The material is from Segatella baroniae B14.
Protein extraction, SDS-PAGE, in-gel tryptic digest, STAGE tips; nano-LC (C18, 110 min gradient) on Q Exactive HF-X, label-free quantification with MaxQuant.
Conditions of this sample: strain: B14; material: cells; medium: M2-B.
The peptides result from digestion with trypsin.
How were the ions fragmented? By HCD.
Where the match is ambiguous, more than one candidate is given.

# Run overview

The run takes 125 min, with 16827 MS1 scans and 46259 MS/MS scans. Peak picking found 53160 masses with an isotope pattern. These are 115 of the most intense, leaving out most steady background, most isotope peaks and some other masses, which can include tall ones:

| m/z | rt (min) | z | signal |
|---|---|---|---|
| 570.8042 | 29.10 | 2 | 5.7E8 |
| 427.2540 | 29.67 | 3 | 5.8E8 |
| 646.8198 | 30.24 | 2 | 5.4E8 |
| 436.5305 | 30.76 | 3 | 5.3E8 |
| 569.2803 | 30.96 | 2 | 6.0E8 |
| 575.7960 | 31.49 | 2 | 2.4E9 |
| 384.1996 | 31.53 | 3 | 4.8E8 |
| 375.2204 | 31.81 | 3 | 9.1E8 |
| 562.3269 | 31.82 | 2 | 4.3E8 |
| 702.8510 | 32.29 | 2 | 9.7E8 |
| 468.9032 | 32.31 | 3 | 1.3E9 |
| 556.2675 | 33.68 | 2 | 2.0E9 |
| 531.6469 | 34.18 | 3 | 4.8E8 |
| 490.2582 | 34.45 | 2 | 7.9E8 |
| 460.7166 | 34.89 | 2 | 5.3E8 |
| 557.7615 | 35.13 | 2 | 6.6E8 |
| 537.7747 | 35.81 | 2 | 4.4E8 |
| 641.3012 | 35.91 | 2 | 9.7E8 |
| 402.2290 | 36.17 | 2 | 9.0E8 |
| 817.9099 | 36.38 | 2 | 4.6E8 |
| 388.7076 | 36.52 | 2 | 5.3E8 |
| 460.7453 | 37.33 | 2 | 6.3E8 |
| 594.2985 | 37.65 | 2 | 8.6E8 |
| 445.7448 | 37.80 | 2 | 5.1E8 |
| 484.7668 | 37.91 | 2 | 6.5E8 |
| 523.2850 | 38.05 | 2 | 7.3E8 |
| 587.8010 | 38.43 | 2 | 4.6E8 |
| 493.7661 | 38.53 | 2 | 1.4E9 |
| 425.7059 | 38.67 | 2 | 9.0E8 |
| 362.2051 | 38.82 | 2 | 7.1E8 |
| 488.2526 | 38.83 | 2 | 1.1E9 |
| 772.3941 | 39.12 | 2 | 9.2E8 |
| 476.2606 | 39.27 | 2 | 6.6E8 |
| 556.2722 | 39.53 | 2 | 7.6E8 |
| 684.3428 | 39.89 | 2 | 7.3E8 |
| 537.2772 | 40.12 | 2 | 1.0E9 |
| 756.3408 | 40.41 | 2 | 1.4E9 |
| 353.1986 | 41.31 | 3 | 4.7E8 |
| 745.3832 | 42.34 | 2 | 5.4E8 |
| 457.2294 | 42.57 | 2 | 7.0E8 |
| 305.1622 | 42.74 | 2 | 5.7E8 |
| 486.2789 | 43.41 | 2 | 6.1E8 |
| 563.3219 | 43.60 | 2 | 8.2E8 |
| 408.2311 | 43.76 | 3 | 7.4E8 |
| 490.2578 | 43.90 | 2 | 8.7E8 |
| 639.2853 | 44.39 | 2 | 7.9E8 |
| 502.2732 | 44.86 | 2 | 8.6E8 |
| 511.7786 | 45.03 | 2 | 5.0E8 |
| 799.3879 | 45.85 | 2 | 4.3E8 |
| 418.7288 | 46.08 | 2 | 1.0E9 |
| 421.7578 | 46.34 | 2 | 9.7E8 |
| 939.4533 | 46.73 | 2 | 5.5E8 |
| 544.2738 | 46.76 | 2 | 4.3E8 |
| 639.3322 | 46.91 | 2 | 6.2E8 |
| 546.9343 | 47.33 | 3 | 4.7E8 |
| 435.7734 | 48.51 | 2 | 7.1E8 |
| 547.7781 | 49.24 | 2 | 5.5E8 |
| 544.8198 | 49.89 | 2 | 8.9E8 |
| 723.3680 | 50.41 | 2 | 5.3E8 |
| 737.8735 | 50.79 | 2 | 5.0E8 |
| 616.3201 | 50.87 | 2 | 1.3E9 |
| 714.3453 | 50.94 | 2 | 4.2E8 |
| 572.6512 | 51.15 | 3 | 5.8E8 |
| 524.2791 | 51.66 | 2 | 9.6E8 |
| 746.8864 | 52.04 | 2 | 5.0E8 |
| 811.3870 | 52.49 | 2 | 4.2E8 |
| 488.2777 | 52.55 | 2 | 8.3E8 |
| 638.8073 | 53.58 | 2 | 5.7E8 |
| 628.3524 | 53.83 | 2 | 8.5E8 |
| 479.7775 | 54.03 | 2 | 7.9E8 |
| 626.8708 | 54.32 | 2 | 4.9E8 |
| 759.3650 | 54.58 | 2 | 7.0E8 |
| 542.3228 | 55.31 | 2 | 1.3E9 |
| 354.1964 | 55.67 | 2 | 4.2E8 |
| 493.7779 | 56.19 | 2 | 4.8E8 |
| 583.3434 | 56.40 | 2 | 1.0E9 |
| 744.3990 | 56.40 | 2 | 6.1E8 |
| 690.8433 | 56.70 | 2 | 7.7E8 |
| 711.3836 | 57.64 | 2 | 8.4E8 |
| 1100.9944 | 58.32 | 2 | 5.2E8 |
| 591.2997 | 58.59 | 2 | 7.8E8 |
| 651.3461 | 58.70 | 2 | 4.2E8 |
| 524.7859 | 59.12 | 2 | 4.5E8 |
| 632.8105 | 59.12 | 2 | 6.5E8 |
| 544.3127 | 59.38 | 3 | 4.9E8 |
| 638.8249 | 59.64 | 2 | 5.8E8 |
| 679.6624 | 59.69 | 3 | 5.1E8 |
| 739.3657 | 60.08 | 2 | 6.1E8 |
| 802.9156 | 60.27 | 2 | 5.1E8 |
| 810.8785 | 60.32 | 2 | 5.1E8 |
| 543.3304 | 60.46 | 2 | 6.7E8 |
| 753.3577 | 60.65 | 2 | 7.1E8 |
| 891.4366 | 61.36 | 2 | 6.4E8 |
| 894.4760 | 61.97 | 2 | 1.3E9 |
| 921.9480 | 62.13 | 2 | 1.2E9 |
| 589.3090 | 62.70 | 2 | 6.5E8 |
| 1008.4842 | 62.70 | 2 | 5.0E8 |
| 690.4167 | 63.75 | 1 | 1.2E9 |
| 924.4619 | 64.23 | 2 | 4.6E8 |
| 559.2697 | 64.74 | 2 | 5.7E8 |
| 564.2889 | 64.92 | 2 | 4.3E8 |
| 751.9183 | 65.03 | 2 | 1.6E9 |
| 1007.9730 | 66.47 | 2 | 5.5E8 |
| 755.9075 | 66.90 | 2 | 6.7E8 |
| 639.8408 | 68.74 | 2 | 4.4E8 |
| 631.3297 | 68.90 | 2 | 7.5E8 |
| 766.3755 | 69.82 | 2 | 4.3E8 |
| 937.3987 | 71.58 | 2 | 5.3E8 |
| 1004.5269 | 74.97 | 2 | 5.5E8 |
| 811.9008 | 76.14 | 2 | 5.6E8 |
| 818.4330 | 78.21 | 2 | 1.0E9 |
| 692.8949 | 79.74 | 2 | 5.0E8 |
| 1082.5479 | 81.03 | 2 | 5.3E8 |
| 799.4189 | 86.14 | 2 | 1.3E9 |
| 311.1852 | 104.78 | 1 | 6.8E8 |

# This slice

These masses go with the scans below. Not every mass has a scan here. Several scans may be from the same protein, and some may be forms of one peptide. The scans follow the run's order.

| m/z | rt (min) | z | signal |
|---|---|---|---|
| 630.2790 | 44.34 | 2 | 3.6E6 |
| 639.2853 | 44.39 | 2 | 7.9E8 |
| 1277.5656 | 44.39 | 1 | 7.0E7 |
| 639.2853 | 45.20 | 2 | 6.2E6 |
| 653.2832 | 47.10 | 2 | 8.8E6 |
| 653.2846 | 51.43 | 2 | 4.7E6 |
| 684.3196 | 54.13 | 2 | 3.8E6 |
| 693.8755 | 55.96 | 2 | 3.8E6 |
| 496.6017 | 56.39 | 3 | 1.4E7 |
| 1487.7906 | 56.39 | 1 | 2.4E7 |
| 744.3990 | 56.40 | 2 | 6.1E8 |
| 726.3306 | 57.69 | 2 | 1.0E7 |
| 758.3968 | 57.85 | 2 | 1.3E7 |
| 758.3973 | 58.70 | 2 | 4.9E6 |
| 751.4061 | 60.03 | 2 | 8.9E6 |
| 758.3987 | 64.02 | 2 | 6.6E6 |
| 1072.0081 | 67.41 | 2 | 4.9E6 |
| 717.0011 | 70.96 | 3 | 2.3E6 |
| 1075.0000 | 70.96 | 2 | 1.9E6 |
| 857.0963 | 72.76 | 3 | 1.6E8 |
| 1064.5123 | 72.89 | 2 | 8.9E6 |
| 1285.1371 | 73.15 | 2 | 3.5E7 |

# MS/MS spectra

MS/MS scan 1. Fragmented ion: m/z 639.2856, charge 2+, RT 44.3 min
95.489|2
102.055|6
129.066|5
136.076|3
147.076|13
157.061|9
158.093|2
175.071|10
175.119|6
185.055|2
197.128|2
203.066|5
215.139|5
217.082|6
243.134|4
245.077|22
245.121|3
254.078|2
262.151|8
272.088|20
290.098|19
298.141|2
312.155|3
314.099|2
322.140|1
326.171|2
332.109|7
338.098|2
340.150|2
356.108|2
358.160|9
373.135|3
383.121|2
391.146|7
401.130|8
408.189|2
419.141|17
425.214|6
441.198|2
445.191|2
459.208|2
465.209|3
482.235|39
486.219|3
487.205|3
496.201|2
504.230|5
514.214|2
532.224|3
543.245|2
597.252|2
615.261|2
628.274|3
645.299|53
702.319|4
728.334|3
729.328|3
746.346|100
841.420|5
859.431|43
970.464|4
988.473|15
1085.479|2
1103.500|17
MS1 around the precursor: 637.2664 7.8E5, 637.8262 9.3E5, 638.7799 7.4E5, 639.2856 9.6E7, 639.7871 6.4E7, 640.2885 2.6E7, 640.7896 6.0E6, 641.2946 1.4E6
What each peak is:
y6: 746.346
y5: 645.299
y7: 859.431
y4: 482.235
internal DE: 245.077
b3-H2O: 272.088
b3: 290.098
y9: 1103.500
b4: 419.141
y8: 988.473
a2: 147.076
b2: 175.071
internal DEL: 358.160
b2-H2O: 157.061
b4-H2O: 401.130
y2: 262.151
internal SDE: 332.109
a4: 391.146
y1: 175.119
y3: 425.214
internal DE-CO: 217.082
Imm-E: 102.055
internal SD: 203.066
internal LT: 215.139
a5: 504.230
y7-H2O: 841.420
y8-H2O: 970.464
internal EL: 243.134
y6-H2O: 728.334
Imm-Y: 136.076
b5: 532.224
y4-NH3: 465.209
y5-NH3: 628.274
b5-H2O: 514.214
internal SDE-H2O: 314.099
b6-H2O: 615.261
y9-H2O: 1085.479
internal SD-H2O: 185.055
internal DELT: 459.208
y3-NH3: 408.189
internal SDEL: 445.191
y1-NH3: 158.093
internal LT-H2O: 197.128
y9-H2O²⁺: 543.245
internal DEL-H2O: 340.150
internal TYG: 322.140
Putative peptide: SSDELTYGYSR
Certainty: 0.99
Protein: Putative lipoprotein (PBR_1964, D8DWD4, Segatella baroniae)

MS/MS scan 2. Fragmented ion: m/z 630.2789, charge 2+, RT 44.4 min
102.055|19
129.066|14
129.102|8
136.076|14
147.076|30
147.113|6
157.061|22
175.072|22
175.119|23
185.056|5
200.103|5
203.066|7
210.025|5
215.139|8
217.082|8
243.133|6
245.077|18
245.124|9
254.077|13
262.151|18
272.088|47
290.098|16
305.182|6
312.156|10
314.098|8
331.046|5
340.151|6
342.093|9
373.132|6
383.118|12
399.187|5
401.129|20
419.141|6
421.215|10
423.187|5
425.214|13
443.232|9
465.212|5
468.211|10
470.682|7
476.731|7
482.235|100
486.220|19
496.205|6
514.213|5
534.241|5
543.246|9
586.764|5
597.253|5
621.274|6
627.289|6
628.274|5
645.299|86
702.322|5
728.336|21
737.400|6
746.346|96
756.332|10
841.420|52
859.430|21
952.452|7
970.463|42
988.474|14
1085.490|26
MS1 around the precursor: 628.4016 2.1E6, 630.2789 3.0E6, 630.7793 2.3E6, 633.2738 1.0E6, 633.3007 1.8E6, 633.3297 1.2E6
What each peak is:
y4: 482.235
y6: 746.346
y5: 645.299
y7-H2O: 841.420
b3-H2O: 272.088
y8: 970.463
a2: 147.076
y9: 1085.490
y1: 175.119
b2-H2O: 157.061
b2: 175.072
y7: 859.430
y6-H2O: 728.336
b4: 401.129
a5: 486.220
y2: 262.151
b3: 290.098
Imm-Y: 136.076
y3: 425.214
b4-H2O: 383.118
y7-H2O²⁺: 421.215
y9²⁺: 543.246
y2-NH3: 245.124
internal LT: 215.139
internal SDE[Dehydrated]: 314.098
y8-H2O²⁺: 476.731
internal SD: 203.066
y8-H2O: 952.452
a4: 373.132
parent-H2O²⁺: 621.274
internal DE[Dehydrated]L: 340.151
b5-H2O: 496.205
y5-H2O: 627.289
b6-H2O: 597.253
y10²⁺: 586.764
y4-NH3: 465.212
b5: 514.213
internal SD-H2O: 185.056
y9-H2O²⁺: 534.241
y5-NH3: 628.274
Putative peptide: SSDE[Dehydrated]LTYGYSR
Certainty: 0.45
Competing matches: SSD[Dehydrated]ELTYGYSR [0.30]; SSDELT[Dehydrated]YGYSR [0.05]
Same sequence; the site is what is uncertain.
Protein: Putative lipoprotein (PBR_1964, D8DWD4, Segatella baroniae)

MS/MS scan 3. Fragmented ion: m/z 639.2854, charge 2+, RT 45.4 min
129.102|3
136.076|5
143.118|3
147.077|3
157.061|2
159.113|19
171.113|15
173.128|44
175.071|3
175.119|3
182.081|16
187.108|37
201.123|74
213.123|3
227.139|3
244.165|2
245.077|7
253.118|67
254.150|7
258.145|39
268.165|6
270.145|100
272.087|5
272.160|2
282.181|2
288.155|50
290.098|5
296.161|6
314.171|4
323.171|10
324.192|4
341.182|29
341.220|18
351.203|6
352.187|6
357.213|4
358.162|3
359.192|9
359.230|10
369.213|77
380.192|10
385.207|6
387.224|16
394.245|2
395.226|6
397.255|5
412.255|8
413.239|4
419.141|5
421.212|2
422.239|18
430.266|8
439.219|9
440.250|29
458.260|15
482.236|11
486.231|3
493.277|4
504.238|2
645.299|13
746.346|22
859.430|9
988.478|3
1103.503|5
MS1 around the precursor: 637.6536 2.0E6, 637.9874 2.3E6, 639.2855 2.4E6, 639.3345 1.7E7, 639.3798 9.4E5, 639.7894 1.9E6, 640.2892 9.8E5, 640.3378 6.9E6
The same precursor as scan 1. Shared peaks include that scan's b4, y1, y4, y5, y6, y7, y8 and y9.
What each peak is:
y6: 746.346
y5: 645.299
y4: 482.236
y7: 859.430
b3-H2O: 272.087
Imm-Y: 136.076
y9: 1103.503
b4: 419.141
b3: 290.098
y8: 988.478
a2: 147.077
b2: 175.071
y1: 175.119
y8-NH3²⁺: 486.231
b2-H2O: 157.061
y7-H2O²⁺: 421.212
Putative peptide: SSDELTYGYSR
Certainty: 0.90
Protein: Putative lipoprotein (PBR_1964, D8DWD4, Segatella baroniae)

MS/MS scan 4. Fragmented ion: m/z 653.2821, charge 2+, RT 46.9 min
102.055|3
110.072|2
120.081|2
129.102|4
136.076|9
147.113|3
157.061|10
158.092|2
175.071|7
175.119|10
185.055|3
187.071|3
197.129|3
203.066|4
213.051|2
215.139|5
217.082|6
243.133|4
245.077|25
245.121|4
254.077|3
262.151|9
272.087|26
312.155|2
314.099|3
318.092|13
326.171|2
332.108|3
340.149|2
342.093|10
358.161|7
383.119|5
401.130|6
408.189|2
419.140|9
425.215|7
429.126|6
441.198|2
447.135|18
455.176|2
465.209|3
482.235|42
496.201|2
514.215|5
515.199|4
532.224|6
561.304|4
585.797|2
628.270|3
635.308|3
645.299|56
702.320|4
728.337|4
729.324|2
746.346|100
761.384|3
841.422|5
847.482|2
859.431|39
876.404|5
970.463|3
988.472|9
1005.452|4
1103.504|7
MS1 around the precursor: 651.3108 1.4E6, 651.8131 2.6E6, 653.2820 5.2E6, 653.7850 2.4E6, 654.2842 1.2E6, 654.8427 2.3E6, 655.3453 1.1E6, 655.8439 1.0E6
Against scan 1, this peptide measures about 27.99 Da heavier. Recurring here: that scan's y2, y3, y4, y5, y6, y7, y8 and y9. Shifted by that mass: scan 1's b2 to 203.066, b3 to 318.092, b4 to 447.135.
What each peak is:
y6: 746.346
y5: 645.299
y4: 482.235
y7: 859.431
internal DE: 245.077
b4: 447.135
b3: 318.092
y1: 175.119
a4: 419.140
y8: 988.472
Imm-Y: 136.076
y2: 262.151
y9: 1103.504
a2: 175.071
internal DEL: 358.161
y3: 425.215
internal DE-CO: 217.082
b4-H2O: 429.126
internal LT: 215.139
y7-H2O: 841.422
b2: 203.066
y2-NH3: 245.121
internal EL: 243.133
y6-H2O: 728.337
y4-NH3: 465.209
y8-H2O: 970.463
b2-H2O: 185.055
internal SDE: 332.108
Imm-E: 102.055
internal SDE-H2O: 314.099
internal LT-H2O: 197.129
y5-NH3: 628.270
y6-NH3: 729.324
y3-NH3: 408.189
y1-NH3: 158.092
internal DEL-H2O: 340.149
Putative peptide: [Formyl]-SSDELTYGYSR
Certainty: 0.65
Competing matches: SS[Formyl]DELTYGYSR [0.10]; S[Formyl]SDELTYGYSR [0.10]
Same sequence; the site is what is uncertain.
Protein: Putative lipoprotein (PBR_1964, D8DWD4, Segatella baroniae)

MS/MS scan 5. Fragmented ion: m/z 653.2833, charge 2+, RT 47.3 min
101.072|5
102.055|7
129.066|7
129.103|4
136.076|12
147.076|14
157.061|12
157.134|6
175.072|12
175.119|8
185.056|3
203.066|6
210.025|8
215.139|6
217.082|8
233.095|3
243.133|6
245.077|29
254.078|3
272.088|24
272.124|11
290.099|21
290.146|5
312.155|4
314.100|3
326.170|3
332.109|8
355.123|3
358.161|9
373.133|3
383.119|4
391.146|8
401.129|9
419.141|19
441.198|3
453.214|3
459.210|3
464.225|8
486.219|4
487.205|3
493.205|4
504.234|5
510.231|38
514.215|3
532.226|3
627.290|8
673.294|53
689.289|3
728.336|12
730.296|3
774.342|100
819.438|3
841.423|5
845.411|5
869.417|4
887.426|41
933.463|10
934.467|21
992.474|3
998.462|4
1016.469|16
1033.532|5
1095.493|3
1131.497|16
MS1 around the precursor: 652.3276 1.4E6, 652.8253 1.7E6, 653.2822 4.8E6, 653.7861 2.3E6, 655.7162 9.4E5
Against scan 1, this peptide measures about 28.00 Da heavier. Recurring here: that scan's b2, b3, b4, b5 and y1. Moved by the same mass: that scan's y2 to 290.146, y3 to 453.214, y4 to 510.231, y5 to 673.294, y6 to 774.342.
What each peak is:
y6: 774.342
y5: 673.294
y7: 887.426
y4: 510.231
internal DE: 245.077
b3-H2O: 272.088
b3: 290.099
b4: 419.141
y9: 1131.497
y8: 1016.469
a2: 147.076
b2: 175.072
b2-H2O: 157.061
Imm-Y: 136.076
b4-H2O: 401.129
internal DEL: 358.161
a4: 391.146
internal SDE: 332.109
y1: 175.119
internal DE-CO: 217.082
Imm-E: 102.055
internal LT: 215.139
internal SD: 203.066
internal EL: 243.133
a5: 504.234
y2: 290.146
y8-H2O: 998.462
y4-NH3: 493.205
y7-H2O: 869.417
b5: 532.226
y3: 453.214
internal SDE-H2O: 314.100
internal SD-H2O: 185.056
internal DELT: 459.210
b5-H2O: 514.215
Putative peptide: SSDELTYGYS[Formyl]R
Certainty: 0.90
Protein: Putative lipoprotein (PBR_1964, D8DWD4, Segatella baroniae)

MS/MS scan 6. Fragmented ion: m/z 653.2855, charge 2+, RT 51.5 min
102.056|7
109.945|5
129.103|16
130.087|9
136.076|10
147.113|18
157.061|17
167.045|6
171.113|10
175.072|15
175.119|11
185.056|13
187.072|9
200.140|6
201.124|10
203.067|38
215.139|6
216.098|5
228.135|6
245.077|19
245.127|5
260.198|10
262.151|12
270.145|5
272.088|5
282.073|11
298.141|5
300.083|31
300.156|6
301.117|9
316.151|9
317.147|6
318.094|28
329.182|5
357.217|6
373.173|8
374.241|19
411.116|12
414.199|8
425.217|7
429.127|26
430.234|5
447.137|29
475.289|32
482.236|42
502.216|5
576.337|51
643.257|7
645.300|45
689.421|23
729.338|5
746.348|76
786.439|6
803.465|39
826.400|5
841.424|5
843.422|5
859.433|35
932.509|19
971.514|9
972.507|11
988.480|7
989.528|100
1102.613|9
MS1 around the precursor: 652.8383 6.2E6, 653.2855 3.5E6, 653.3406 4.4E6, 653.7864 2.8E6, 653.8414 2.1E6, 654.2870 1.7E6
What each peak is:
y6: 746.348
y5: 645.300
y4: 482.236
b2: 203.067
y7: 859.433
b3-H2O: 300.083
b4: 447.137
b3: 318.094
b4-H2O: 429.127
internal DE: 245.077
a2: 175.072
b2-H2O: 185.056
y2: 262.151
y1: 175.119
Imm-Y: 136.076
b6-H2O: 643.257
y8: 988.480
y3: 425.217
Imm-E: 102.056
internal LT: 215.139
y7-H2O: 841.424
y2-NH3: 245.127
Putative peptide: S[Formyl]SDELTYGYSR
Certainty: 0.30
Competing matches: SS[Formyl]DELTYGYSR [0.30]; [Formyl]-SSDELTYGYSR [0.25]
Same sequence; the site is what is uncertain.
Protein: Putative lipoprotein (PBR_1964, D8DWD4, Segatella baroniae)

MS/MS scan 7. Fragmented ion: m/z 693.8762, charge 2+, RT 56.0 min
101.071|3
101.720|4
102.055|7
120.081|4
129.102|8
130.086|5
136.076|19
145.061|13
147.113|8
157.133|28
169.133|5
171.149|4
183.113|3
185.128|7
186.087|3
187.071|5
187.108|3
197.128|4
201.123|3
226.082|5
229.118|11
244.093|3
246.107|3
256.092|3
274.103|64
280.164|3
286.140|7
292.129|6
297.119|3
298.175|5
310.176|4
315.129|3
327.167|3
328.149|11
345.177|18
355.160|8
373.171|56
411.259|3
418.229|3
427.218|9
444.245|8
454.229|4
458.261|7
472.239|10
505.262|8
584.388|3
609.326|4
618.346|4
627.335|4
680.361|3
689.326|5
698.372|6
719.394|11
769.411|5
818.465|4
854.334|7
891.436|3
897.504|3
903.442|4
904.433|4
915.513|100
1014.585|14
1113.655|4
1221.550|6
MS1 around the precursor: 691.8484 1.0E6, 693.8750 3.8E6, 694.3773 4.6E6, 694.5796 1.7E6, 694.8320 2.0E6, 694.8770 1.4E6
What each peak is:
y9: 915.513
b3: 274.103
b4: 373.171
a4: 345.177
y10: 1014.585
b2: 145.061
internal EV: 229.118
y7: 719.394
b5: 472.239
y5: 505.262
a5: 444.245
b4-H2O: 355.160
y1: 147.113
y1-H2O: 129.102
Imm-E: 102.055
y9²⁺: 458.261
internal GEV: 286.140
y1-NH3: 130.086
internal PVT: 298.175
internal VP-CO: 169.133
internal GE: 187.071
b8: 769.411
y6: 618.346
internal VP: 197.128
y11: 1113.655
y8: 818.465
b5-H2O: 454.229
internal PVTLSE: 627.335
y2-NH3: 201.123
internal PVTL: 411.259
b3-H2O: 256.092
y4: 418.229
internal PVT-H2O: 280.164
a3: 246.107
y9-H2O: 897.504
Putative peptide: SGEVVPVTLSEAAK
Certainty: 0.99
Protein: Putative lipoprotein (PBR_1964, D8DWD4, Segatella baroniae)

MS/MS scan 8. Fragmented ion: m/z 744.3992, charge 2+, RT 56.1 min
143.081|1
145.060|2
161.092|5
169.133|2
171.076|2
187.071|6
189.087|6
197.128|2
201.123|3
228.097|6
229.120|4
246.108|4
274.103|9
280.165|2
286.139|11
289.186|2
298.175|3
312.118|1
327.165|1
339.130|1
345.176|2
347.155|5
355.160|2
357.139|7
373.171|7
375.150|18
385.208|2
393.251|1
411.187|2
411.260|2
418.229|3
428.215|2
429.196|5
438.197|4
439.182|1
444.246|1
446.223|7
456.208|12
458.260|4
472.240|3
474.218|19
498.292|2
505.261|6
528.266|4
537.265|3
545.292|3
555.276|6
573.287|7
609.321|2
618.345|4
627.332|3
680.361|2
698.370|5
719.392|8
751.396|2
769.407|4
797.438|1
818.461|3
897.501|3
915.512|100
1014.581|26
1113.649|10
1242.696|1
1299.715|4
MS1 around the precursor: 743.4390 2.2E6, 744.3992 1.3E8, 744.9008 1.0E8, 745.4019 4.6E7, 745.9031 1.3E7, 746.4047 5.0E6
Against scan 7, the neutral mass is about 101.05 Da heavier. Shared peaks include that scan's y5, y6, y7, y8, y9, y9²⁺, y10 and y11. Shifted by that mass: that scan's b2 to 246.108 (b3 here), b3 to 375.150 (b4 here), b4 to 474.218 (b5 here), b5 to 573.287 (b6 here).
What each peak is:
y9: 915.512
y10: 1014.581
b5: 474.218
b4: 375.150
b5-H2O: 456.208
internal GEV: 286.139
y11: 1113.649
internal SGE: 274.103
y7: 719.392
b4-H2O: 357.139
b6: 573.287
a5: 446.223
internal SGEV: 373.171
b2: 189.087
b6-H2O: 555.276
b3-H2O: 228.097
y5: 505.261
internal GE: 187.071
a2: 161.092
a4: 347.155
y13: 1299.715
b8: 769.407
y9²⁺: 458.260
internal EV: 229.120
b3: 246.108
y6: 618.345
a6: 545.292
internal PVTLSE: 627.332
y2-NH3: 201.123
y9-H2O: 897.501
y4: 418.229
internal PVT: 298.175
y8: 818.461
b2-H2O: 171.076
y3: 289.186
internal PVTL: 411.260
internal GEVV: 385.208
b8-H2O: 751.396
internal SG: 145.060
internal PVT-H2O: 280.165
internal VP: 197.128
internal PVTLS: 498.292
internal VP-CO: 169.133
internal AA: 143.081
y12: 1242.696
Putative peptide: TSGEVVPVTLSEAAK
Certainty: 0.99
Protein: Putative lipoprotein (PBR_1964, D8DWD4, Segatella baroniae)

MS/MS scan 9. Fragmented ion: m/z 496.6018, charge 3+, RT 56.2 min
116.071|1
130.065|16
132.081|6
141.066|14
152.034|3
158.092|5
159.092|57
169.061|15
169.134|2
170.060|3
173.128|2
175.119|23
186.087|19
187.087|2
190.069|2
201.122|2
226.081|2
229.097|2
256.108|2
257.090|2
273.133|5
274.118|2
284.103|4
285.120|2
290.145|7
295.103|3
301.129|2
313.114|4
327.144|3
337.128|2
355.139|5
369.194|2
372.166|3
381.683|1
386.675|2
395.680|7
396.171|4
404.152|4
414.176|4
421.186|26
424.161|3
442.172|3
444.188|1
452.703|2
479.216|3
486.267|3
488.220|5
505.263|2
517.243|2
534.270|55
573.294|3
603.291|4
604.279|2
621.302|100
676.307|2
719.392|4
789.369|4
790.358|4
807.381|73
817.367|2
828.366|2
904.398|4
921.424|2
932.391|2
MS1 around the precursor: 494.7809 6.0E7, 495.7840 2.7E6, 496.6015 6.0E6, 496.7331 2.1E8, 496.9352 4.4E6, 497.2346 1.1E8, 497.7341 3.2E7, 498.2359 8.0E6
The same neutral mass as scan 8, in a different charge state and at about the same time. The peaks in common include scan 8's b6, y5 and y7.
What each peak is:
y7: 719.392
b6: 573.294
y2-NH3: 201.122
y5: 505.263
Putative peptide: TSGEVVPVTLSEAAK
Certainty: 0.60
Protein: Putative lipoprotein (PBR_1964, D8DWD4, Segatella baroniae), if the peptide is right
Likely interfering peptide: ANWSLMDR [z=2] - y1 175.119, b2 186.087, y2 290.145, b3 372.166, y3 421.186, y4 534.270, y5 621.302, y6 807.381, y7 921.424

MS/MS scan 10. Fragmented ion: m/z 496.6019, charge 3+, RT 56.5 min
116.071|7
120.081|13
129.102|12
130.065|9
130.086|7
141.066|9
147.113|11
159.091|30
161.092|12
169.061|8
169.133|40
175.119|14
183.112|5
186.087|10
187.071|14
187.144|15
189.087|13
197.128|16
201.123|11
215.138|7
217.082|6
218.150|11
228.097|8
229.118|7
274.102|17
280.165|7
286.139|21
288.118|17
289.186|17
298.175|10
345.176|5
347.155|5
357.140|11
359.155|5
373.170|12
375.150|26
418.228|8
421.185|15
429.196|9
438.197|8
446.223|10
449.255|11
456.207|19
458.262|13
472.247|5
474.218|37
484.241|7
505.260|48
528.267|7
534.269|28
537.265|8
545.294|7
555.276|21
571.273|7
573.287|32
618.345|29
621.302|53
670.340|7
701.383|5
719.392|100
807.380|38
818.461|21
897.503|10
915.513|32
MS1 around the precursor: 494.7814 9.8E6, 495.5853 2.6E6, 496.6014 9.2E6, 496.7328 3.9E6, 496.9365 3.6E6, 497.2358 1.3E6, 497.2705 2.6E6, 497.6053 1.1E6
Same neutral mass as scan 8, in a different charge state and at about the same time. Recurring here: that scan's y3, y4, y5, y6, y7, y8, y9 and y9²⁺.
What each peak is:
y7: 719.392
y5: 505.260
internal VP-CO: 169.133
b5: 474.218
y9: 915.513
b6: 573.287
y6: 618.345
b4: 375.150
b6-H2O: 555.276
y8: 818.461
internal GEV: 286.139
b5-H2O: 456.207
y3: 289.186
internal SGE: 274.102
internal SEA: 288.118
internal VP: 197.128
internal TL-CO: 187.144
internal GE: 187.071
y9²⁺: 458.262
b2: 189.087
internal SGEV: 373.170
y1-H2O: 129.102
a2: 161.092
y2: 218.150
y1: 147.113
y2-NH3: 201.123
b4-H2O: 357.140
y9-H2O²⁺: 449.255
y9-H2O: 897.503
a5: 446.223
internal PVT: 298.175
y4: 418.228
internal GE-H2O: 169.061
b3-H2O: 228.097
internal PVT-H2O: 280.165
internal EV: 229.118
b7: 670.340
a6: 545.294
internal TL: 215.138
y1-NH3: 130.086
internal SE: 217.082
internal SEAA: 359.155
a4: 347.155
y7-H2O: 701.383
Putative peptide: TSGEVVPVTLSEAAK
Certainty: 0.99
Protein: Putative lipoprotein (PBR_1964, D8DWD4, Segatella baroniae)
Likely interfering peptide: ANWSLMDR [z=2] - y1 175.119, b2 186.087, y3 421.185, y4 534.269, y5 621.302, y6 807.380

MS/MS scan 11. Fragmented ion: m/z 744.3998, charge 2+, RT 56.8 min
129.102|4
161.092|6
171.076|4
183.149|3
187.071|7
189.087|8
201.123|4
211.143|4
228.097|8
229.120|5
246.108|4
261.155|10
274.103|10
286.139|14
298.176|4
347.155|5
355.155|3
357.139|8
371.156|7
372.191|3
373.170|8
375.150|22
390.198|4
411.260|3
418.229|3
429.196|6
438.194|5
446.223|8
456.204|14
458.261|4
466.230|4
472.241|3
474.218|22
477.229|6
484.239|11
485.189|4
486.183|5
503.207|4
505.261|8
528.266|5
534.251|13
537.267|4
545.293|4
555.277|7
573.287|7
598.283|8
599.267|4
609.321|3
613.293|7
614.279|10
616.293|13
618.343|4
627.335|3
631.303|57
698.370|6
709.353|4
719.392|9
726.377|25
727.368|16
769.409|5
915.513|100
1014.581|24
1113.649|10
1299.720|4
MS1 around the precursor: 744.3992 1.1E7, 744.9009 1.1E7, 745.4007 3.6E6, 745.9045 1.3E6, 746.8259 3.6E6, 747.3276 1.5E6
The same neutral mass as scan 10, in a different charge state and at about the same time. Shared peaks include scan 10's b5, b6, y4, y5, y6, y7, y9 and y9²⁺.
What each peak is:
y9: 915.513
y10: 1014.581
b4: 375.150
b5: 474.218
b5-H2O: 456.204
internal GEV: 286.139
internal SGE: 274.103
y11: 1113.649
y7: 719.392
b3-H2O: 228.097
b4-H2O: 357.139
y5: 505.261
b2: 189.087
a5: 446.223
internal SGEV: 373.170
internal GE: 187.071
b6-H2O: 555.277
b6: 573.287
a2: 161.092
a4: 347.155
b8: 769.409
internal EV: 229.120
y1-H2O: 129.102
b3: 246.108
y9²⁺: 458.261
internal PVT: 298.176
y6: 618.343
a6: 545.293
y13: 1299.720
b2-H2O: 171.076
y2-NH3: 201.123
internal PVTLSE: 627.335
y4: 418.229
internal PVTL: 411.260
Putative peptide: TSGEVVPVTLSEAAK
Certainty: 0.99
Protein: Putative lipoprotein (PBR_1964, D8DWD4, Segatella baroniae)

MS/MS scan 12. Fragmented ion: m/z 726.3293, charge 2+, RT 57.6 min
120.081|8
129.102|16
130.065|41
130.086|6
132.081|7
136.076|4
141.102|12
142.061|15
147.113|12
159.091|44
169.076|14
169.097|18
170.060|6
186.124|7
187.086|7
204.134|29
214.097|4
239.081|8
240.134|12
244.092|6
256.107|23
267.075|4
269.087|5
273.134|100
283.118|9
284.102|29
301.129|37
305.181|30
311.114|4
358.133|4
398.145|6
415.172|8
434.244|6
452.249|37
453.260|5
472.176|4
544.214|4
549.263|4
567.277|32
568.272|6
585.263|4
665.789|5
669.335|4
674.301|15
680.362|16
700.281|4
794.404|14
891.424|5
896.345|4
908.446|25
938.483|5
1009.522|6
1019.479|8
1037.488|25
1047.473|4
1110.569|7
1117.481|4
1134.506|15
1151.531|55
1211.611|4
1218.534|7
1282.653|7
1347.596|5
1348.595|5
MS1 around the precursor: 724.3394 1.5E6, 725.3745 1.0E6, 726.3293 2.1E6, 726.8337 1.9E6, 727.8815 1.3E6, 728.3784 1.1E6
What each peak is:
a2: 273.134
y10: 1151.531
Imm-W: 159.091
y4: 452.249
b2: 301.129
y5: 567.277
y3: 305.181
b2-NH3: 284.102
y2: 204.134
y8: 908.446
y9: 1037.488
y6: 680.362
y1-H2O: 129.102
y10-NH3: 1134.506
y7: 794.404
y1: 147.113
b2-H2O: 283.118
y9-H2O: 1019.479
b3: 415.172
Imm-F: 120.081
y2-H2O: 186.124
internal NE: 244.092
b3-NH3: 398.145
y1-NH3: 130.086
y4-H2O: 434.244
y8-NH3: 891.424
b4: 544.214
y5-H2O: 549.263
internal NENN: 472.176
internal NEN: 358.133
Putative peptide: NWNENNLDFTGK
Certainty: 0.99
Protein: Putative lipoprotein (PBR_1964, D8DWD4, Segatella baroniae)

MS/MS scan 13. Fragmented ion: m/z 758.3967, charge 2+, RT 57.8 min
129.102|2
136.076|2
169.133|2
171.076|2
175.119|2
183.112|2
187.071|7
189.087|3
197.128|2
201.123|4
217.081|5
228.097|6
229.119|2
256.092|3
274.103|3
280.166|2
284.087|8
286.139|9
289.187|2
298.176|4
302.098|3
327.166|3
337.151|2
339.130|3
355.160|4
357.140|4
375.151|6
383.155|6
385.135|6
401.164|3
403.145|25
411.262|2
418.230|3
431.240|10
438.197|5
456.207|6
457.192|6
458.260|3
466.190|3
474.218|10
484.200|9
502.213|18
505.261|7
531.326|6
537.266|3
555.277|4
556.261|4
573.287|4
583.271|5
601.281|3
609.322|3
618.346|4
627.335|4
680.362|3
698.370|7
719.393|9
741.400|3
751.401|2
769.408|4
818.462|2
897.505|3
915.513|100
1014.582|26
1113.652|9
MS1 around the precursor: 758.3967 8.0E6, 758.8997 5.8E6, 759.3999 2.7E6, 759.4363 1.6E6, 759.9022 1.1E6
What each peak is:
y9: 915.513
y10: 1014.582
b4: 403.145
b5: 502.213
a5: 474.218
y7: 719.393
b5-H2O: 484.200
y11: 1113.652
internal GEV: 286.139
internal S[Formyl]GE-H2O: 284.087
y5: 505.261
internal GE: 187.071
a4: 375.151
b4-H2O: 385.135
b6-H2O: 583.271
b2: 217.081
a6: 573.287
y2-NH3: 201.123
y6: 618.346
internal PVTLSE: 627.335
internal PVT: 298.176
internal S[Formyl]GEV: 401.164
b6: 601.281
internal S[Formyl]GE: 302.098
y9-H2O: 897.505
y4: 418.230
y9²⁺: 458.260
b3: 274.103
a2: 189.087
b3-H2O: 256.092
internal EV: 229.119
internal VP: 197.128
y8: 818.462
internal PVTL: 411.262
internal PVT-H2O: 280.166
y3: 289.187
y1-H2O: 129.102
internal VP-CO: 169.133
Putative peptide: TS[Formyl]GEVVPVTLSEAAK
Certainty: 0.45
Competing matches: [Formyl]-TSGEVVPVTLSEAAK [0.20]; T[Formyl]SGEVVPVTLSEAAK [0.15]
Same sequence; the site is what is uncertain.
Protein: Putative lipoprotein (PBR_1964, D8DWD4, Segatella baroniae)

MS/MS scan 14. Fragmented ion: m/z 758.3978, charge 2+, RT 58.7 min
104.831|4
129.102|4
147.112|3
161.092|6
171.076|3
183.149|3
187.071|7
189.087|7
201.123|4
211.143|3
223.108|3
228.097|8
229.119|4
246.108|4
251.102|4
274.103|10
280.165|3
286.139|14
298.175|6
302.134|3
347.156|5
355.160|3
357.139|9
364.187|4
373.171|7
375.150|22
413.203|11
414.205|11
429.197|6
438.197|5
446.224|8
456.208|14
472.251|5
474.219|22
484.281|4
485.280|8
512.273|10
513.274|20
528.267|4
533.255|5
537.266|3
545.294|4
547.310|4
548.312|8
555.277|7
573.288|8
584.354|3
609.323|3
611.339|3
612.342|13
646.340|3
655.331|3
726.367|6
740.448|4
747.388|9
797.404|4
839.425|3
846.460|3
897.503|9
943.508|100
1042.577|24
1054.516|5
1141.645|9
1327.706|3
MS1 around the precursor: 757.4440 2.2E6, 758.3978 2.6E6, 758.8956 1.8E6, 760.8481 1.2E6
What each peak is:
y9: 943.508
y10: 1042.577
b5: 474.219
b4: 375.150
y10-NH3²⁺: 513.274
b5-H2O: 456.208
internal GEV: 286.139
internal SGE: 274.103
y11: 1141.645
y7: 747.388
b4-H2O: 357.139
a5: 446.224
b6: 573.288
b3-H2O: 228.097
internal SGEV: 373.171
b2: 189.087
internal GE: 187.071
b6-H2O: 555.277
internal PVT: 298.175
internal LS[Formyl]EA: 429.197
a2: 161.092
a4: 347.156
y5: 533.255
internal EV: 229.119
a6: 545.294
b3: 246.108
y2-NH3: 201.123
y1-H2O: 129.102
y13: 1327.706
y6: 646.340
b2-H2O: 171.076
internal PVT-H2O: 280.165
y8: 846.460
y1: 147.112
internal PVTLS[Formyl]E: 655.331
Putative peptide: TSGEVVPVTLS[Formyl]EAAK
Certainty: 0.40
Protein: Putative lipoprotein (PBR_1964, D8DWD4, Segatella baroniae), if the peptide is right

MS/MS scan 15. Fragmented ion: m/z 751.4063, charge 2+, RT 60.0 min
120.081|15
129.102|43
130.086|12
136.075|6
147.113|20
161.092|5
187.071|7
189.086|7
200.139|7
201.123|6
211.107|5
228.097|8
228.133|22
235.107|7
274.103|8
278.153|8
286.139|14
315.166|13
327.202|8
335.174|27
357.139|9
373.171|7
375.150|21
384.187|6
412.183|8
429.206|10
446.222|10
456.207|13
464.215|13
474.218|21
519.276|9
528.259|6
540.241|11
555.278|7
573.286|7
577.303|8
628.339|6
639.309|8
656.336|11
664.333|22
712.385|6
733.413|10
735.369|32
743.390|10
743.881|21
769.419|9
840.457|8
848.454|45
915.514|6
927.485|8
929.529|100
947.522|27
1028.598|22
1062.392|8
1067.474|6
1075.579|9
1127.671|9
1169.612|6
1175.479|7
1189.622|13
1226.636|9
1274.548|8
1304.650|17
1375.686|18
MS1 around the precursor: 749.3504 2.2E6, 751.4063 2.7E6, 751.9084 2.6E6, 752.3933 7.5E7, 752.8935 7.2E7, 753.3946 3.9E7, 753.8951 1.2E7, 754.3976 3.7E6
Relative to scan 11, the neutral mass is about 14.01 Da heavier. The peaks in common include that scan's b2, b4, b5 and b6. Moved by the same mass: that scan's y5 to 519.276, y7 to 733.413, y9 to 929.529, y10 to 1028.598, y11 to 1127.671.
What each peak is:
y9: 929.529
y1-H2O: 129.102
y10: 1028.598
b4: 375.150
b5: 474.218
y1: 147.113
internal GEV: 286.139
b5-H2O: 456.207
y1-NH3: 130.086
y7: 733.413
a5: 446.222
b4-H2O: 357.139
y11: 1127.671
y5: 519.276
internal SGE: 274.103
b3-H2O: 228.097
internal SGEV: 373.171
b2: 189.086
b6-H2O: 555.278
b6: 573.286
y2-H2O: 200.139
y2-NH3: 201.123
a2: 161.092
Putative peptide: TSGEVVPVTLSE[Methyl]AAK
Certainty: 0.85
Protein: Putative lipoprotein (PBR_1964, D8DWD4, Segatella baroniae)

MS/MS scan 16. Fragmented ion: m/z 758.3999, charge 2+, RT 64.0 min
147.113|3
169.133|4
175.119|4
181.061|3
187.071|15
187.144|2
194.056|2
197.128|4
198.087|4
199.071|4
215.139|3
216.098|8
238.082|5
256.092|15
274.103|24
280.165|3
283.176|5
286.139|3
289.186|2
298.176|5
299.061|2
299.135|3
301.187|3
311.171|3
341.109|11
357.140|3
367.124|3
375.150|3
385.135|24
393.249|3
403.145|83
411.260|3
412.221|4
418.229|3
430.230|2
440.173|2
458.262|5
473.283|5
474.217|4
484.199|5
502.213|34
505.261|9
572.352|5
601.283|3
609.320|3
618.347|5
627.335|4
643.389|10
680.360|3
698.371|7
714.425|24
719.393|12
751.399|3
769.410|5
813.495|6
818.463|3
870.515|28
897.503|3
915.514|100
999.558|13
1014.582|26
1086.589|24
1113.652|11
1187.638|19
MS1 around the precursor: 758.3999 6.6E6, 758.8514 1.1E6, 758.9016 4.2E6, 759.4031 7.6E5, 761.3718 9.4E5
Compared with scan 11, the neutral mass is about 28.00 Da heavier. Recurring here: scan 11's y4, y5, y6, y7, y9, y9²⁺, y10 and y11. Shifted by that mass: that scan's b3 to 274.103, b4 to 403.145, b5 to 502.213, b6 to 601.283.
What each peak is:
y9: 915.514
b4: 403.145
b5: 502.213
y10: 1014.582
b3: 274.103
b4-H2O: 385.135
internal GE: 187.071
b3-H2O: 256.092
y7: 719.393
y11: 1113.652
y5: 505.261
internal PVT: 298.176
y9²⁺: 458.262
b5-H2O: 484.199
y6: 618.347
internal VP-CO: 169.133
internal VP: 197.128
b2-H2O: 199.071
a5: 474.217
internal PVTLSE: 627.335
y9-H2O: 897.503
internal PVT-H2O: 280.165
internal PVTL: 411.260
a4: 375.150
internal GEV: 286.139
y8: 818.463
internal TL: 215.139
y4: 418.229
y1: 147.113
b6: 601.283
internal TL-CO: 187.144
y3: 289.186
Putative peptide: [Formyl]-TSGEVVPVTLSEAAK
Certainty: 0.70
Competing matches: TS[Formyl]GEVVPVTLSEAAK [0.15]; T[Formyl]SGEVVPVTLSEAAK [0.05]
Same sequence; the site is what is uncertain.
Protein: Putative lipoprotein (PBR_1964, D8DWD4, Segatella baroniae)

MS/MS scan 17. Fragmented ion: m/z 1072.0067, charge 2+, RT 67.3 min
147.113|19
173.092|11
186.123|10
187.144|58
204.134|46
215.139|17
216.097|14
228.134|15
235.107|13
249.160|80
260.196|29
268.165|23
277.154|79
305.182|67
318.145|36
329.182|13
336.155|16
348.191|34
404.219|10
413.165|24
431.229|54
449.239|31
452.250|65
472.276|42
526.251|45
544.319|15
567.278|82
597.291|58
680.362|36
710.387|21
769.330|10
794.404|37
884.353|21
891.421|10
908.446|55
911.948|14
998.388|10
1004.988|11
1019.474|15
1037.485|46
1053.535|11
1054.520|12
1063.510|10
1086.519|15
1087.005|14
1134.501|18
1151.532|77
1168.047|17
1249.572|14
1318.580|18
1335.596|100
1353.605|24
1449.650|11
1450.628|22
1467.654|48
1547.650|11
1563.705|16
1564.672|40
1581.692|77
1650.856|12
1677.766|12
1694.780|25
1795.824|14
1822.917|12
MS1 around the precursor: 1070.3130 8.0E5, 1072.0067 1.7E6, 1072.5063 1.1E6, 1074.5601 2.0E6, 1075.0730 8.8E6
Against scan 12, the neutral mass is about 691.35 Da heavier. Recurring here: scan 12's y3, y4, y5, y6, y7, y8, y9 and y10.
What each peak is:
y11-H2O: 1335.596
y5: 567.278
a2: 249.160
b2: 277.154
y13: 1581.692
y10: 1151.532
y3: 305.182
y4: 452.250
internal TL-CO: 187.144
y8: 908.446
b4-H2O: 431.229
y12: 1467.654
y2: 204.134
y9: 1037.485
y13-NH3: 1564.672
y7: 794.404
y6: 680.362
internal YAT-H2O: 318.145
b3: 348.191
b4: 449.239
y14: 1694.780
y11: 1353.605
y12-NH3: 1450.628
y1: 147.113
y10-NH3: 1134.501
internal TL: 215.139
internal YAT: 336.155
y9-H2O: 1019.474
internal LN: 228.134
y15: 1795.824
internal TLN: 329.182
internal YA: 235.107
y12-H2O: 1449.650
internal AT: 173.092
y8-NH3: 891.421
y2-H2O: 186.123
Putative peptide: LYATLNNW[Oxidation]NENNLDFTGK
Certainty: 0.90
Protein: Putative lipoprotein (PBR_1964, D8DWD4, Segatella baroniae)

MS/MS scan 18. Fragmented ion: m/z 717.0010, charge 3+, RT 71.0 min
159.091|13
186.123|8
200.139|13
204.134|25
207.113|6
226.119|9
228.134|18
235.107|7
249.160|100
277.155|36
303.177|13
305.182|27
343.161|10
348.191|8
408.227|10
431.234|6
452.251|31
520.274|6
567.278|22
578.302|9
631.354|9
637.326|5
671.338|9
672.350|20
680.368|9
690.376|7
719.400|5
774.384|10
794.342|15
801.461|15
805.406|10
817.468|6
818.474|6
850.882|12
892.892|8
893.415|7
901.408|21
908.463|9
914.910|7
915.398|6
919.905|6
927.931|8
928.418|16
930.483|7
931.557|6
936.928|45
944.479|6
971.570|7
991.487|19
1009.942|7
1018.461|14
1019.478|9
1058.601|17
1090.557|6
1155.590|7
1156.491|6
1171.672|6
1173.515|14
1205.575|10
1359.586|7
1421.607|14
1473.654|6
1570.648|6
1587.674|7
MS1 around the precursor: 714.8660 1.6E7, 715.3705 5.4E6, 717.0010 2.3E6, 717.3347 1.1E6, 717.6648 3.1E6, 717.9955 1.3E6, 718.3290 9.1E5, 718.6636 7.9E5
Against scan 17, this peptide measures about 5.98 Da heavier. The peaks in common include that scan's b2, b3, y2, y3, y4 and y5. Moved by the same mass: that scan's y11 to 1359.586, y13 to 1587.674.
What each peak is:
a2: 249.160
y16²⁺: 936.928
b2: 277.155
y4: 452.251
y3: 305.182
y2: 204.134
y5: 567.278
y15²⁺: 901.408
internal LN: 228.134
y16-NH3²⁺: 928.418
y13²⁺: 794.342
y17²⁺: 1018.461
y10: 1173.515
Imm-W: 159.091
internal LN-CO: 200.139
y14²⁺: 850.882
internal NLD: 343.161
y16-H2O²⁺: 927.931
b3: 348.191
y2-H2O: 186.123
y15-NH3²⁺: 892.892
internal YA: 235.107
y11: 1359.586
y17-NH3²⁺: 1009.942
y13: 1587.674
y13-NH3: 1570.648
y10-NH3: 1156.491
internal YA-CO: 207.113
Putative peptide: LYATLNNWNENNLDFTGK and a sodium ion in place of a proton (+21.982 Da), position not fixed by the fragments
Certainty: 0.90
Protein: Putative lipoprotein (PBR_1964, D8DWD4, Segatella baroniae)

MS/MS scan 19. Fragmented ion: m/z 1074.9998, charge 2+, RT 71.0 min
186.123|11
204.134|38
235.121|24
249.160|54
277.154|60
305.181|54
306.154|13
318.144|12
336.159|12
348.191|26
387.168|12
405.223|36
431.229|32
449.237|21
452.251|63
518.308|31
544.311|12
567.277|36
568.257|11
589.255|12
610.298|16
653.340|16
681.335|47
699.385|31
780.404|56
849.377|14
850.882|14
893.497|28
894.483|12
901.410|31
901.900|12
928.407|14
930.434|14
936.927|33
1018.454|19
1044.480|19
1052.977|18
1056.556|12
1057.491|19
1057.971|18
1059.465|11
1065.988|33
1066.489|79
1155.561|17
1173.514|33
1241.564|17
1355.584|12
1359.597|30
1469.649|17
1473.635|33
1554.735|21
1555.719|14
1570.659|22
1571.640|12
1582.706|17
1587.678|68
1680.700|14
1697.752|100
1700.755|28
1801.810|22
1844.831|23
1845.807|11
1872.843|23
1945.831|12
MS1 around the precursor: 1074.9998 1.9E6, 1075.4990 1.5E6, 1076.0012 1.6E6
Same neutral mass as scan 18, at another charge and at about the same time. Shared peaks include that scan's y5, y10, y11, y13, y14²⁺, y15²⁺, y16²⁺ and y17²⁺.
What each peak is:
b14: 1697.752
parent-NH3²⁺: 1066.489
y13: 1587.678
y4: 452.251
b2: 277.154
a2: 249.160
y3: 305.181
y2: 204.134
y5: 567.277
parent-H2O²⁺: 1065.988
y16²⁺: 936.927
y12: 1473.635
y10: 1173.514
b4-H2O: 431.229
y15²⁺: 901.410
y11: 1359.597
y14: 1700.755
b3: 348.191
y16: 1872.843
b15: 1844.831
y15: 1801.810
y13-NH3: 1570.659
b4: 449.237
a13: 1554.735
y17²⁺: 1018.454
b10: 1241.564
b12: 1469.649
b13: 1582.706
y14²⁺: 850.882
y16-NH3²⁺: 928.407
b11: 1355.584
b5-H2O: 544.311
y2-H2O: 186.123
y9: 1059.465
Putative peptide: LYATLNNWNENNLDFTGK, carrying a sodium ion in place of a proton (+21.982 Da) at an undetermined site
Certainty: 0.90
Protein: Putative lipoprotein (PBR_1964, D8DWD4, Segatella baroniae)

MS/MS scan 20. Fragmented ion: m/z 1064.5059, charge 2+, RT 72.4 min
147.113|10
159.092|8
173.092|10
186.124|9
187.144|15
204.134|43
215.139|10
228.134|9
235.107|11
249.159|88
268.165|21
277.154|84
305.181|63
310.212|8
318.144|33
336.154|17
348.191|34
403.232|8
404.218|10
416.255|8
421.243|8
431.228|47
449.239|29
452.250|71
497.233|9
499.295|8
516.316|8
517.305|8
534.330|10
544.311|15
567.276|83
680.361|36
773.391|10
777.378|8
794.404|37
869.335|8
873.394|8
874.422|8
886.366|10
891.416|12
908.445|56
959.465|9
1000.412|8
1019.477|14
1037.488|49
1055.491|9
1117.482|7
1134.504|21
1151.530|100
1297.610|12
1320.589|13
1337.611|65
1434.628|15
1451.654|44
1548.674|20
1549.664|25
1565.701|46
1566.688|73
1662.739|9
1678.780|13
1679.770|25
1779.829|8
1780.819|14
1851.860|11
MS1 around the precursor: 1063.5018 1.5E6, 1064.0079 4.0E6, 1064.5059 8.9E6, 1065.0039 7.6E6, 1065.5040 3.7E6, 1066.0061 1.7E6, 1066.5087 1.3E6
What each peak is:
y10: 1151.530
a2: 249.159
b2: 277.154
y5: 567.276
y4: 452.250
y11: 1337.611
y3: 305.181
y8: 908.445
y9: 1037.488
b4-H2O: 431.228
y13: 1565.701
y12: 1451.654
y2: 204.134
y7: 794.404
y6: 680.361
b3: 348.191
internal YAT-H2O: 318.144
b4: 449.239
y14 13C: 1679.770
y10-NH3: 1134.504
y13-NH3: 1548.674
internal YAT: 336.154
b5-H2O: 544.311
y12-NH3: 1434.628
internal TL-CO: 187.144
y9-H2O: 1019.477
y15 13C: 1780.819
y14: 1678.780
y11-NH3: 1320.589
y8-NH3: 891.416
internal YA: 235.107
internal AT: 173.092
internal TL: 215.139
y1: 147.113
parent-NH3²⁺: 1055.491
internal LN: 228.134
y2-H2O: 186.124
b8-NH3: 959.465
a4: 421.243
y15: 1779.829
Imm-W: 159.092
y7-NH3: 777.378
Putative peptide: LYATLNNWNENNLDFTGK picked at isotope +1
Certainty: 0.70
Competing matches: LYATLN[Deamidated]NWNENNLDFTGK [0.15]
Either deamidation, or the instrument picked a heavier isotope.
Protein: Putative lipoprotein (PBR_1964, D8DWD4, Segatella baroniae)

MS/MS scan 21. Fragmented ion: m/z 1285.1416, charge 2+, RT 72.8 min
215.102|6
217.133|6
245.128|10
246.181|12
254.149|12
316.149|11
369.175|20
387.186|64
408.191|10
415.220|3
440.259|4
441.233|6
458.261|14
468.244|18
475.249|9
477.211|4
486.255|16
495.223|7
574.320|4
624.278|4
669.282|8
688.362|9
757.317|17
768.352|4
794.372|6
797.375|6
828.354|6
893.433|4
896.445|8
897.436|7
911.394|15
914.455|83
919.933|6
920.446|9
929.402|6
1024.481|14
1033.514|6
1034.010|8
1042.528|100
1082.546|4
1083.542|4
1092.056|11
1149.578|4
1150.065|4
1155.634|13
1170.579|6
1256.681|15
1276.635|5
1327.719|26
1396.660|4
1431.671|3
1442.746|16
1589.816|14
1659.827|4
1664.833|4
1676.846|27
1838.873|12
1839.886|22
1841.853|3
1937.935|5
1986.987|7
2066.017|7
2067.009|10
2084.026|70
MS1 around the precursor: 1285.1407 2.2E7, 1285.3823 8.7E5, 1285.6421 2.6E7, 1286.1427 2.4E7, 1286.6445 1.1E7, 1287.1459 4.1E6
What each peak is:
y18²⁺: 1042.528
y8: 914.455
y18: 2084.026
b4: 387.186
y15: 1676.846
y12: 1327.719
b4-H2O: 369.175
b5-H2O: 468.244
internal PFYSFD: 757.317
b5: 486.255
y13: 1442.746
y11: 1256.681
a5: 458.261
y14: 1589.816
y10: 1155.634
y2: 246.181
b3-H2O: 254.149
y19²⁺: 1092.056
internal TVD: 316.149
y18-NH3: 2067.009
internal PFY: 408.191
internal PF: 245.128
y4: 475.249
y6: 688.362
y8-H2O: 896.445
y18-NH3²⁺: 1034.010
internal PENVND: 669.282
y8-NH3: 897.436
y17: 1986.987
y18-H2O: 2066.017
internal PFYS: 495.223
internal PF-CO: 217.133
internal VD: 215.102
y18-H2O²⁺: 1033.514
parent-NH3²⁺: 1276.635
y19-NH3²⁺: 1083.542
y20²⁺: 1149.578
y5: 574.320
b8: 893.433
y15-NH3: 1659.827
internal TVDV: 415.220
Putative peptide: ATVDVPFYSFDATIKPENVNDVK
Certainty: 0.99
Protein: Putative lipoprotein (PBR_1964, D8DWD4, Segatella baroniae)

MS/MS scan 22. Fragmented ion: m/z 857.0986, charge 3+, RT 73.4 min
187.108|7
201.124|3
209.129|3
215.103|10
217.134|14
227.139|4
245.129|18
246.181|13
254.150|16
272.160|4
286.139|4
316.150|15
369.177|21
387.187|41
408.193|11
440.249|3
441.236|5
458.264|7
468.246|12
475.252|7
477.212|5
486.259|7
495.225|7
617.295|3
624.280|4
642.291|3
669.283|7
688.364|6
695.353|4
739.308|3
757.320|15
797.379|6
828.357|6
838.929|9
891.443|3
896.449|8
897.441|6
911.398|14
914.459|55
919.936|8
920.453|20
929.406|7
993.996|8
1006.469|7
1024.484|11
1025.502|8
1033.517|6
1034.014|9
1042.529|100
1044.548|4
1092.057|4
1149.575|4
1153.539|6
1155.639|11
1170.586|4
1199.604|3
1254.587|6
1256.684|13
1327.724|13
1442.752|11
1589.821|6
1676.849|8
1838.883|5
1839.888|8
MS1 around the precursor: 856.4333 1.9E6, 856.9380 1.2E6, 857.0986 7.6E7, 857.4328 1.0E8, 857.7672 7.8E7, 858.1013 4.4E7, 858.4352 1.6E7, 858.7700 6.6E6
Same neutral mass as scan 21, at another charge. The peaks in common include scan 21's y11, y12, y13, y14, y15, y18²⁺, y19²⁺ and y20²⁺.
What each peak is:
y18²⁺: 1042.529
y8: 914.459
b4: 387.187
b4-H2O: 369.177
y16²⁺: 920.453
internal PF: 245.129
b3-H2O: 254.150
internal TVD: 316.150
internal PFYSFD: 757.320
internal PF-CO: 217.134
y11: 1256.684
y12: 1327.724
y2: 246.181
b5-H2O: 468.246
y10: 1155.639
internal PFY: 408.193
y13: 1442.752
internal VD: 215.103
y18-NH3²⁺: 1034.014
y15²⁺: 838.929
y15: 1676.849
y17²⁺: 993.996
y8-H2O: 896.449
a5: 458.264
internal PFYS: 495.225
y4: 475.252
b5: 486.259
internal PENVND: 669.283
internal VD-CO: 187.108
y14: 1589.821
y18-H2O²⁺: 1033.517
y6: 688.364
y20²⁺: 1149.575
y19²⁺: 1092.057
b3: 272.160
internal TV: 201.124
internal PFYSF: 642.291
Putative peptide: ATVDVPFYSFDATIKPENVNDVK
Certainty: 0.99
Protein: Putative lipoprotein (PBR_1964, D8DWD4, Segatella baroniae)

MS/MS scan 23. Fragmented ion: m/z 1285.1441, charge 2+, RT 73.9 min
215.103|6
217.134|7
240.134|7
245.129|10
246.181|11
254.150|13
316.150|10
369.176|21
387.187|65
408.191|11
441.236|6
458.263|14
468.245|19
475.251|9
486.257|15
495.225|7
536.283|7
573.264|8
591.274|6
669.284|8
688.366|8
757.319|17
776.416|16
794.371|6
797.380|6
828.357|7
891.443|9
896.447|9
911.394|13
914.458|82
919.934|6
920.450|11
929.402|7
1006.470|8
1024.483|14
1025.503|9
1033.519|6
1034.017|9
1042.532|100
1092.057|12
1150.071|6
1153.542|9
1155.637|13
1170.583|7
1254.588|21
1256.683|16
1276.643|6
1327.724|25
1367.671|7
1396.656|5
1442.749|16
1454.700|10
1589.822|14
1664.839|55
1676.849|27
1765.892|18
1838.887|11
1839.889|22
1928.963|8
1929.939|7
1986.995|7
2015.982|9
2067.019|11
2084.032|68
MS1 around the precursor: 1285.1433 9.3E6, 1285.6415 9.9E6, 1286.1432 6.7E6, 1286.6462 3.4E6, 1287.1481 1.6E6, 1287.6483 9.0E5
Same neutral mass as scan 22, in a different charge state. Recurring here: scan 22's y8, y10, y11, y12, y13, y14, y15 and y19²⁺.
What each peak is:
y8: 914.458
y18: 2084.032
b4: 387.187
y15: 1676.849
y12: 1327.724
b4-H2O: 369.176
b5-H2O: 468.245
internal PFYSFD: 757.319
y13: 1442.749
y11: 1256.683
b5: 486.257
y14: 1589.822
a5: 458.263
y10: 1155.637
b3-H2O: 254.150
y19²⁺: 1092.057
y2: 246.181
internal PFY: 408.191
y18-NH3: 2067.019
internal PF: 245.129
internal TVD: 316.150
y8-H2O: 896.447
y18-NH3²⁺: 1034.017
y4: 475.251
internal PENVND: 669.284
y6: 688.366
internal PF-CO: 217.134
y17: 1986.995
internal PFYS: 495.225
internal VD: 215.103
parent-NH3²⁺: 1276.643
y18-H2O²⁺: 1033.519
Putative peptide: ATVDVPFYSFDATIKPENVNDVK
Certainty: 0.99
Protein: Putative lipoprotein (PBR_1964, D8DWD4, Segatella baroniae)

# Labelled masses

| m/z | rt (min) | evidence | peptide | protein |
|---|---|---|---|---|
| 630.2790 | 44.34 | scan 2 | SSDE[Dehydrated]LTYGYSR (site uncertain) | Putative lipoprotein (D8DWD4) |
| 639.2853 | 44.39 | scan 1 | SSDELTYGYSR | Putative lipoprotein (D8DWD4) |
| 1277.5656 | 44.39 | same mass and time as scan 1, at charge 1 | SSDELTYGYSR | Putative lipoprotein (D8DWD4) |
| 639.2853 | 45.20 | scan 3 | SSDELTYGYSR | Putative lipoprotein (D8DWD4) |
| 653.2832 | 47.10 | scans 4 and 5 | SSDELTYGYS[Formyl]R | Putative lipoprotein (D8DWD4) |
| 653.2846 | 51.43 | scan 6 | S[Formyl]SDELTYGYSR (site uncertain) | Putative lipoprotein (D8DWD4) |
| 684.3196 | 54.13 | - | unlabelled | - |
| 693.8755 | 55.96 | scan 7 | SGEVVPVTLSEAAK | Putative lipoprotein (D8DWD4) |
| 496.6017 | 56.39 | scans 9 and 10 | TSGEVVPVTLSEAAK | Putative lipoprotein (D8DWD4) |
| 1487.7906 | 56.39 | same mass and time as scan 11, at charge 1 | TSGEVVPVTLSEAAK | Putative lipoprotein (D8DWD4) |
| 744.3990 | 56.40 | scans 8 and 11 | TSGEVVPVTLSEAAK | Putative lipoprotein (D8DWD4) |
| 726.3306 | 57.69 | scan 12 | NWNENNLDFTGK | Putative lipoprotein (D8DWD4) |
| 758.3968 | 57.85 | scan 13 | TS[Formyl]GEVVPVTLSEAAK (site uncertain) | Putative lipoprotein (D8DWD4) |
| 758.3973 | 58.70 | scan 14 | TSGEVVPVTLS[Formyl]EAAK (only a guess) | Putative lipoprotein (D8DWD4), if the peptide is right |
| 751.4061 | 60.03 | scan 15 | TSGEVVPVTLSE[Methyl]AAK | Putative lipoprotein (D8DWD4) |
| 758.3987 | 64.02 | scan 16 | [Formyl]-TSGEVVPVTLSEAAK (site uncertain) | Putative lipoprotein (D8DWD4) |
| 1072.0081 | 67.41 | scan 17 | LYATLNNW[Oxidation]NENNLDFTGK | Putative lipoprotein (D8DWD4) |
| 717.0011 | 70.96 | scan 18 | LYATLNNWNENNLDFTGK and a sodium ion in place of a proton (+21.982 Da), position not fixed by the fragments | Putative lipoprotein (D8DWD4) |
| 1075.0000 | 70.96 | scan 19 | LYATLNNWNENNLDFTGK, carrying a sodium ion in place of a proton (+21.982 Da) at an undetermined site | Putative lipoprotein (D8DWD4) |
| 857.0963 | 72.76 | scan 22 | ATVDVPFYSFDATIKPENVNDVK | Putative lipoprotein (D8DWD4) |
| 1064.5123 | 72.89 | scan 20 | LYATLNNWNENNLDFTGK picked at isotope +1 (uncertain) | Putative lipoprotein (D8DWD4) |
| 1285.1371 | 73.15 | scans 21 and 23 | ATVDVPFYSFDATIKPENVNDVK | Putative lipoprotein (D8DWD4) |

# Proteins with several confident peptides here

- Scans 1, 2, 3, 4, 5, 6, 7, 8, 10, 11, 12, 13, 15, 16, 17, 18, 19, 20, 21, 22 and 23: 6 peptides of Putative lipoprotein (PBR_1964, D8DWD4, Segatella baroniae). These scans cover residues 247-264 and 271-319 of its 637 residues. Scans 9 and 14 may belong here too.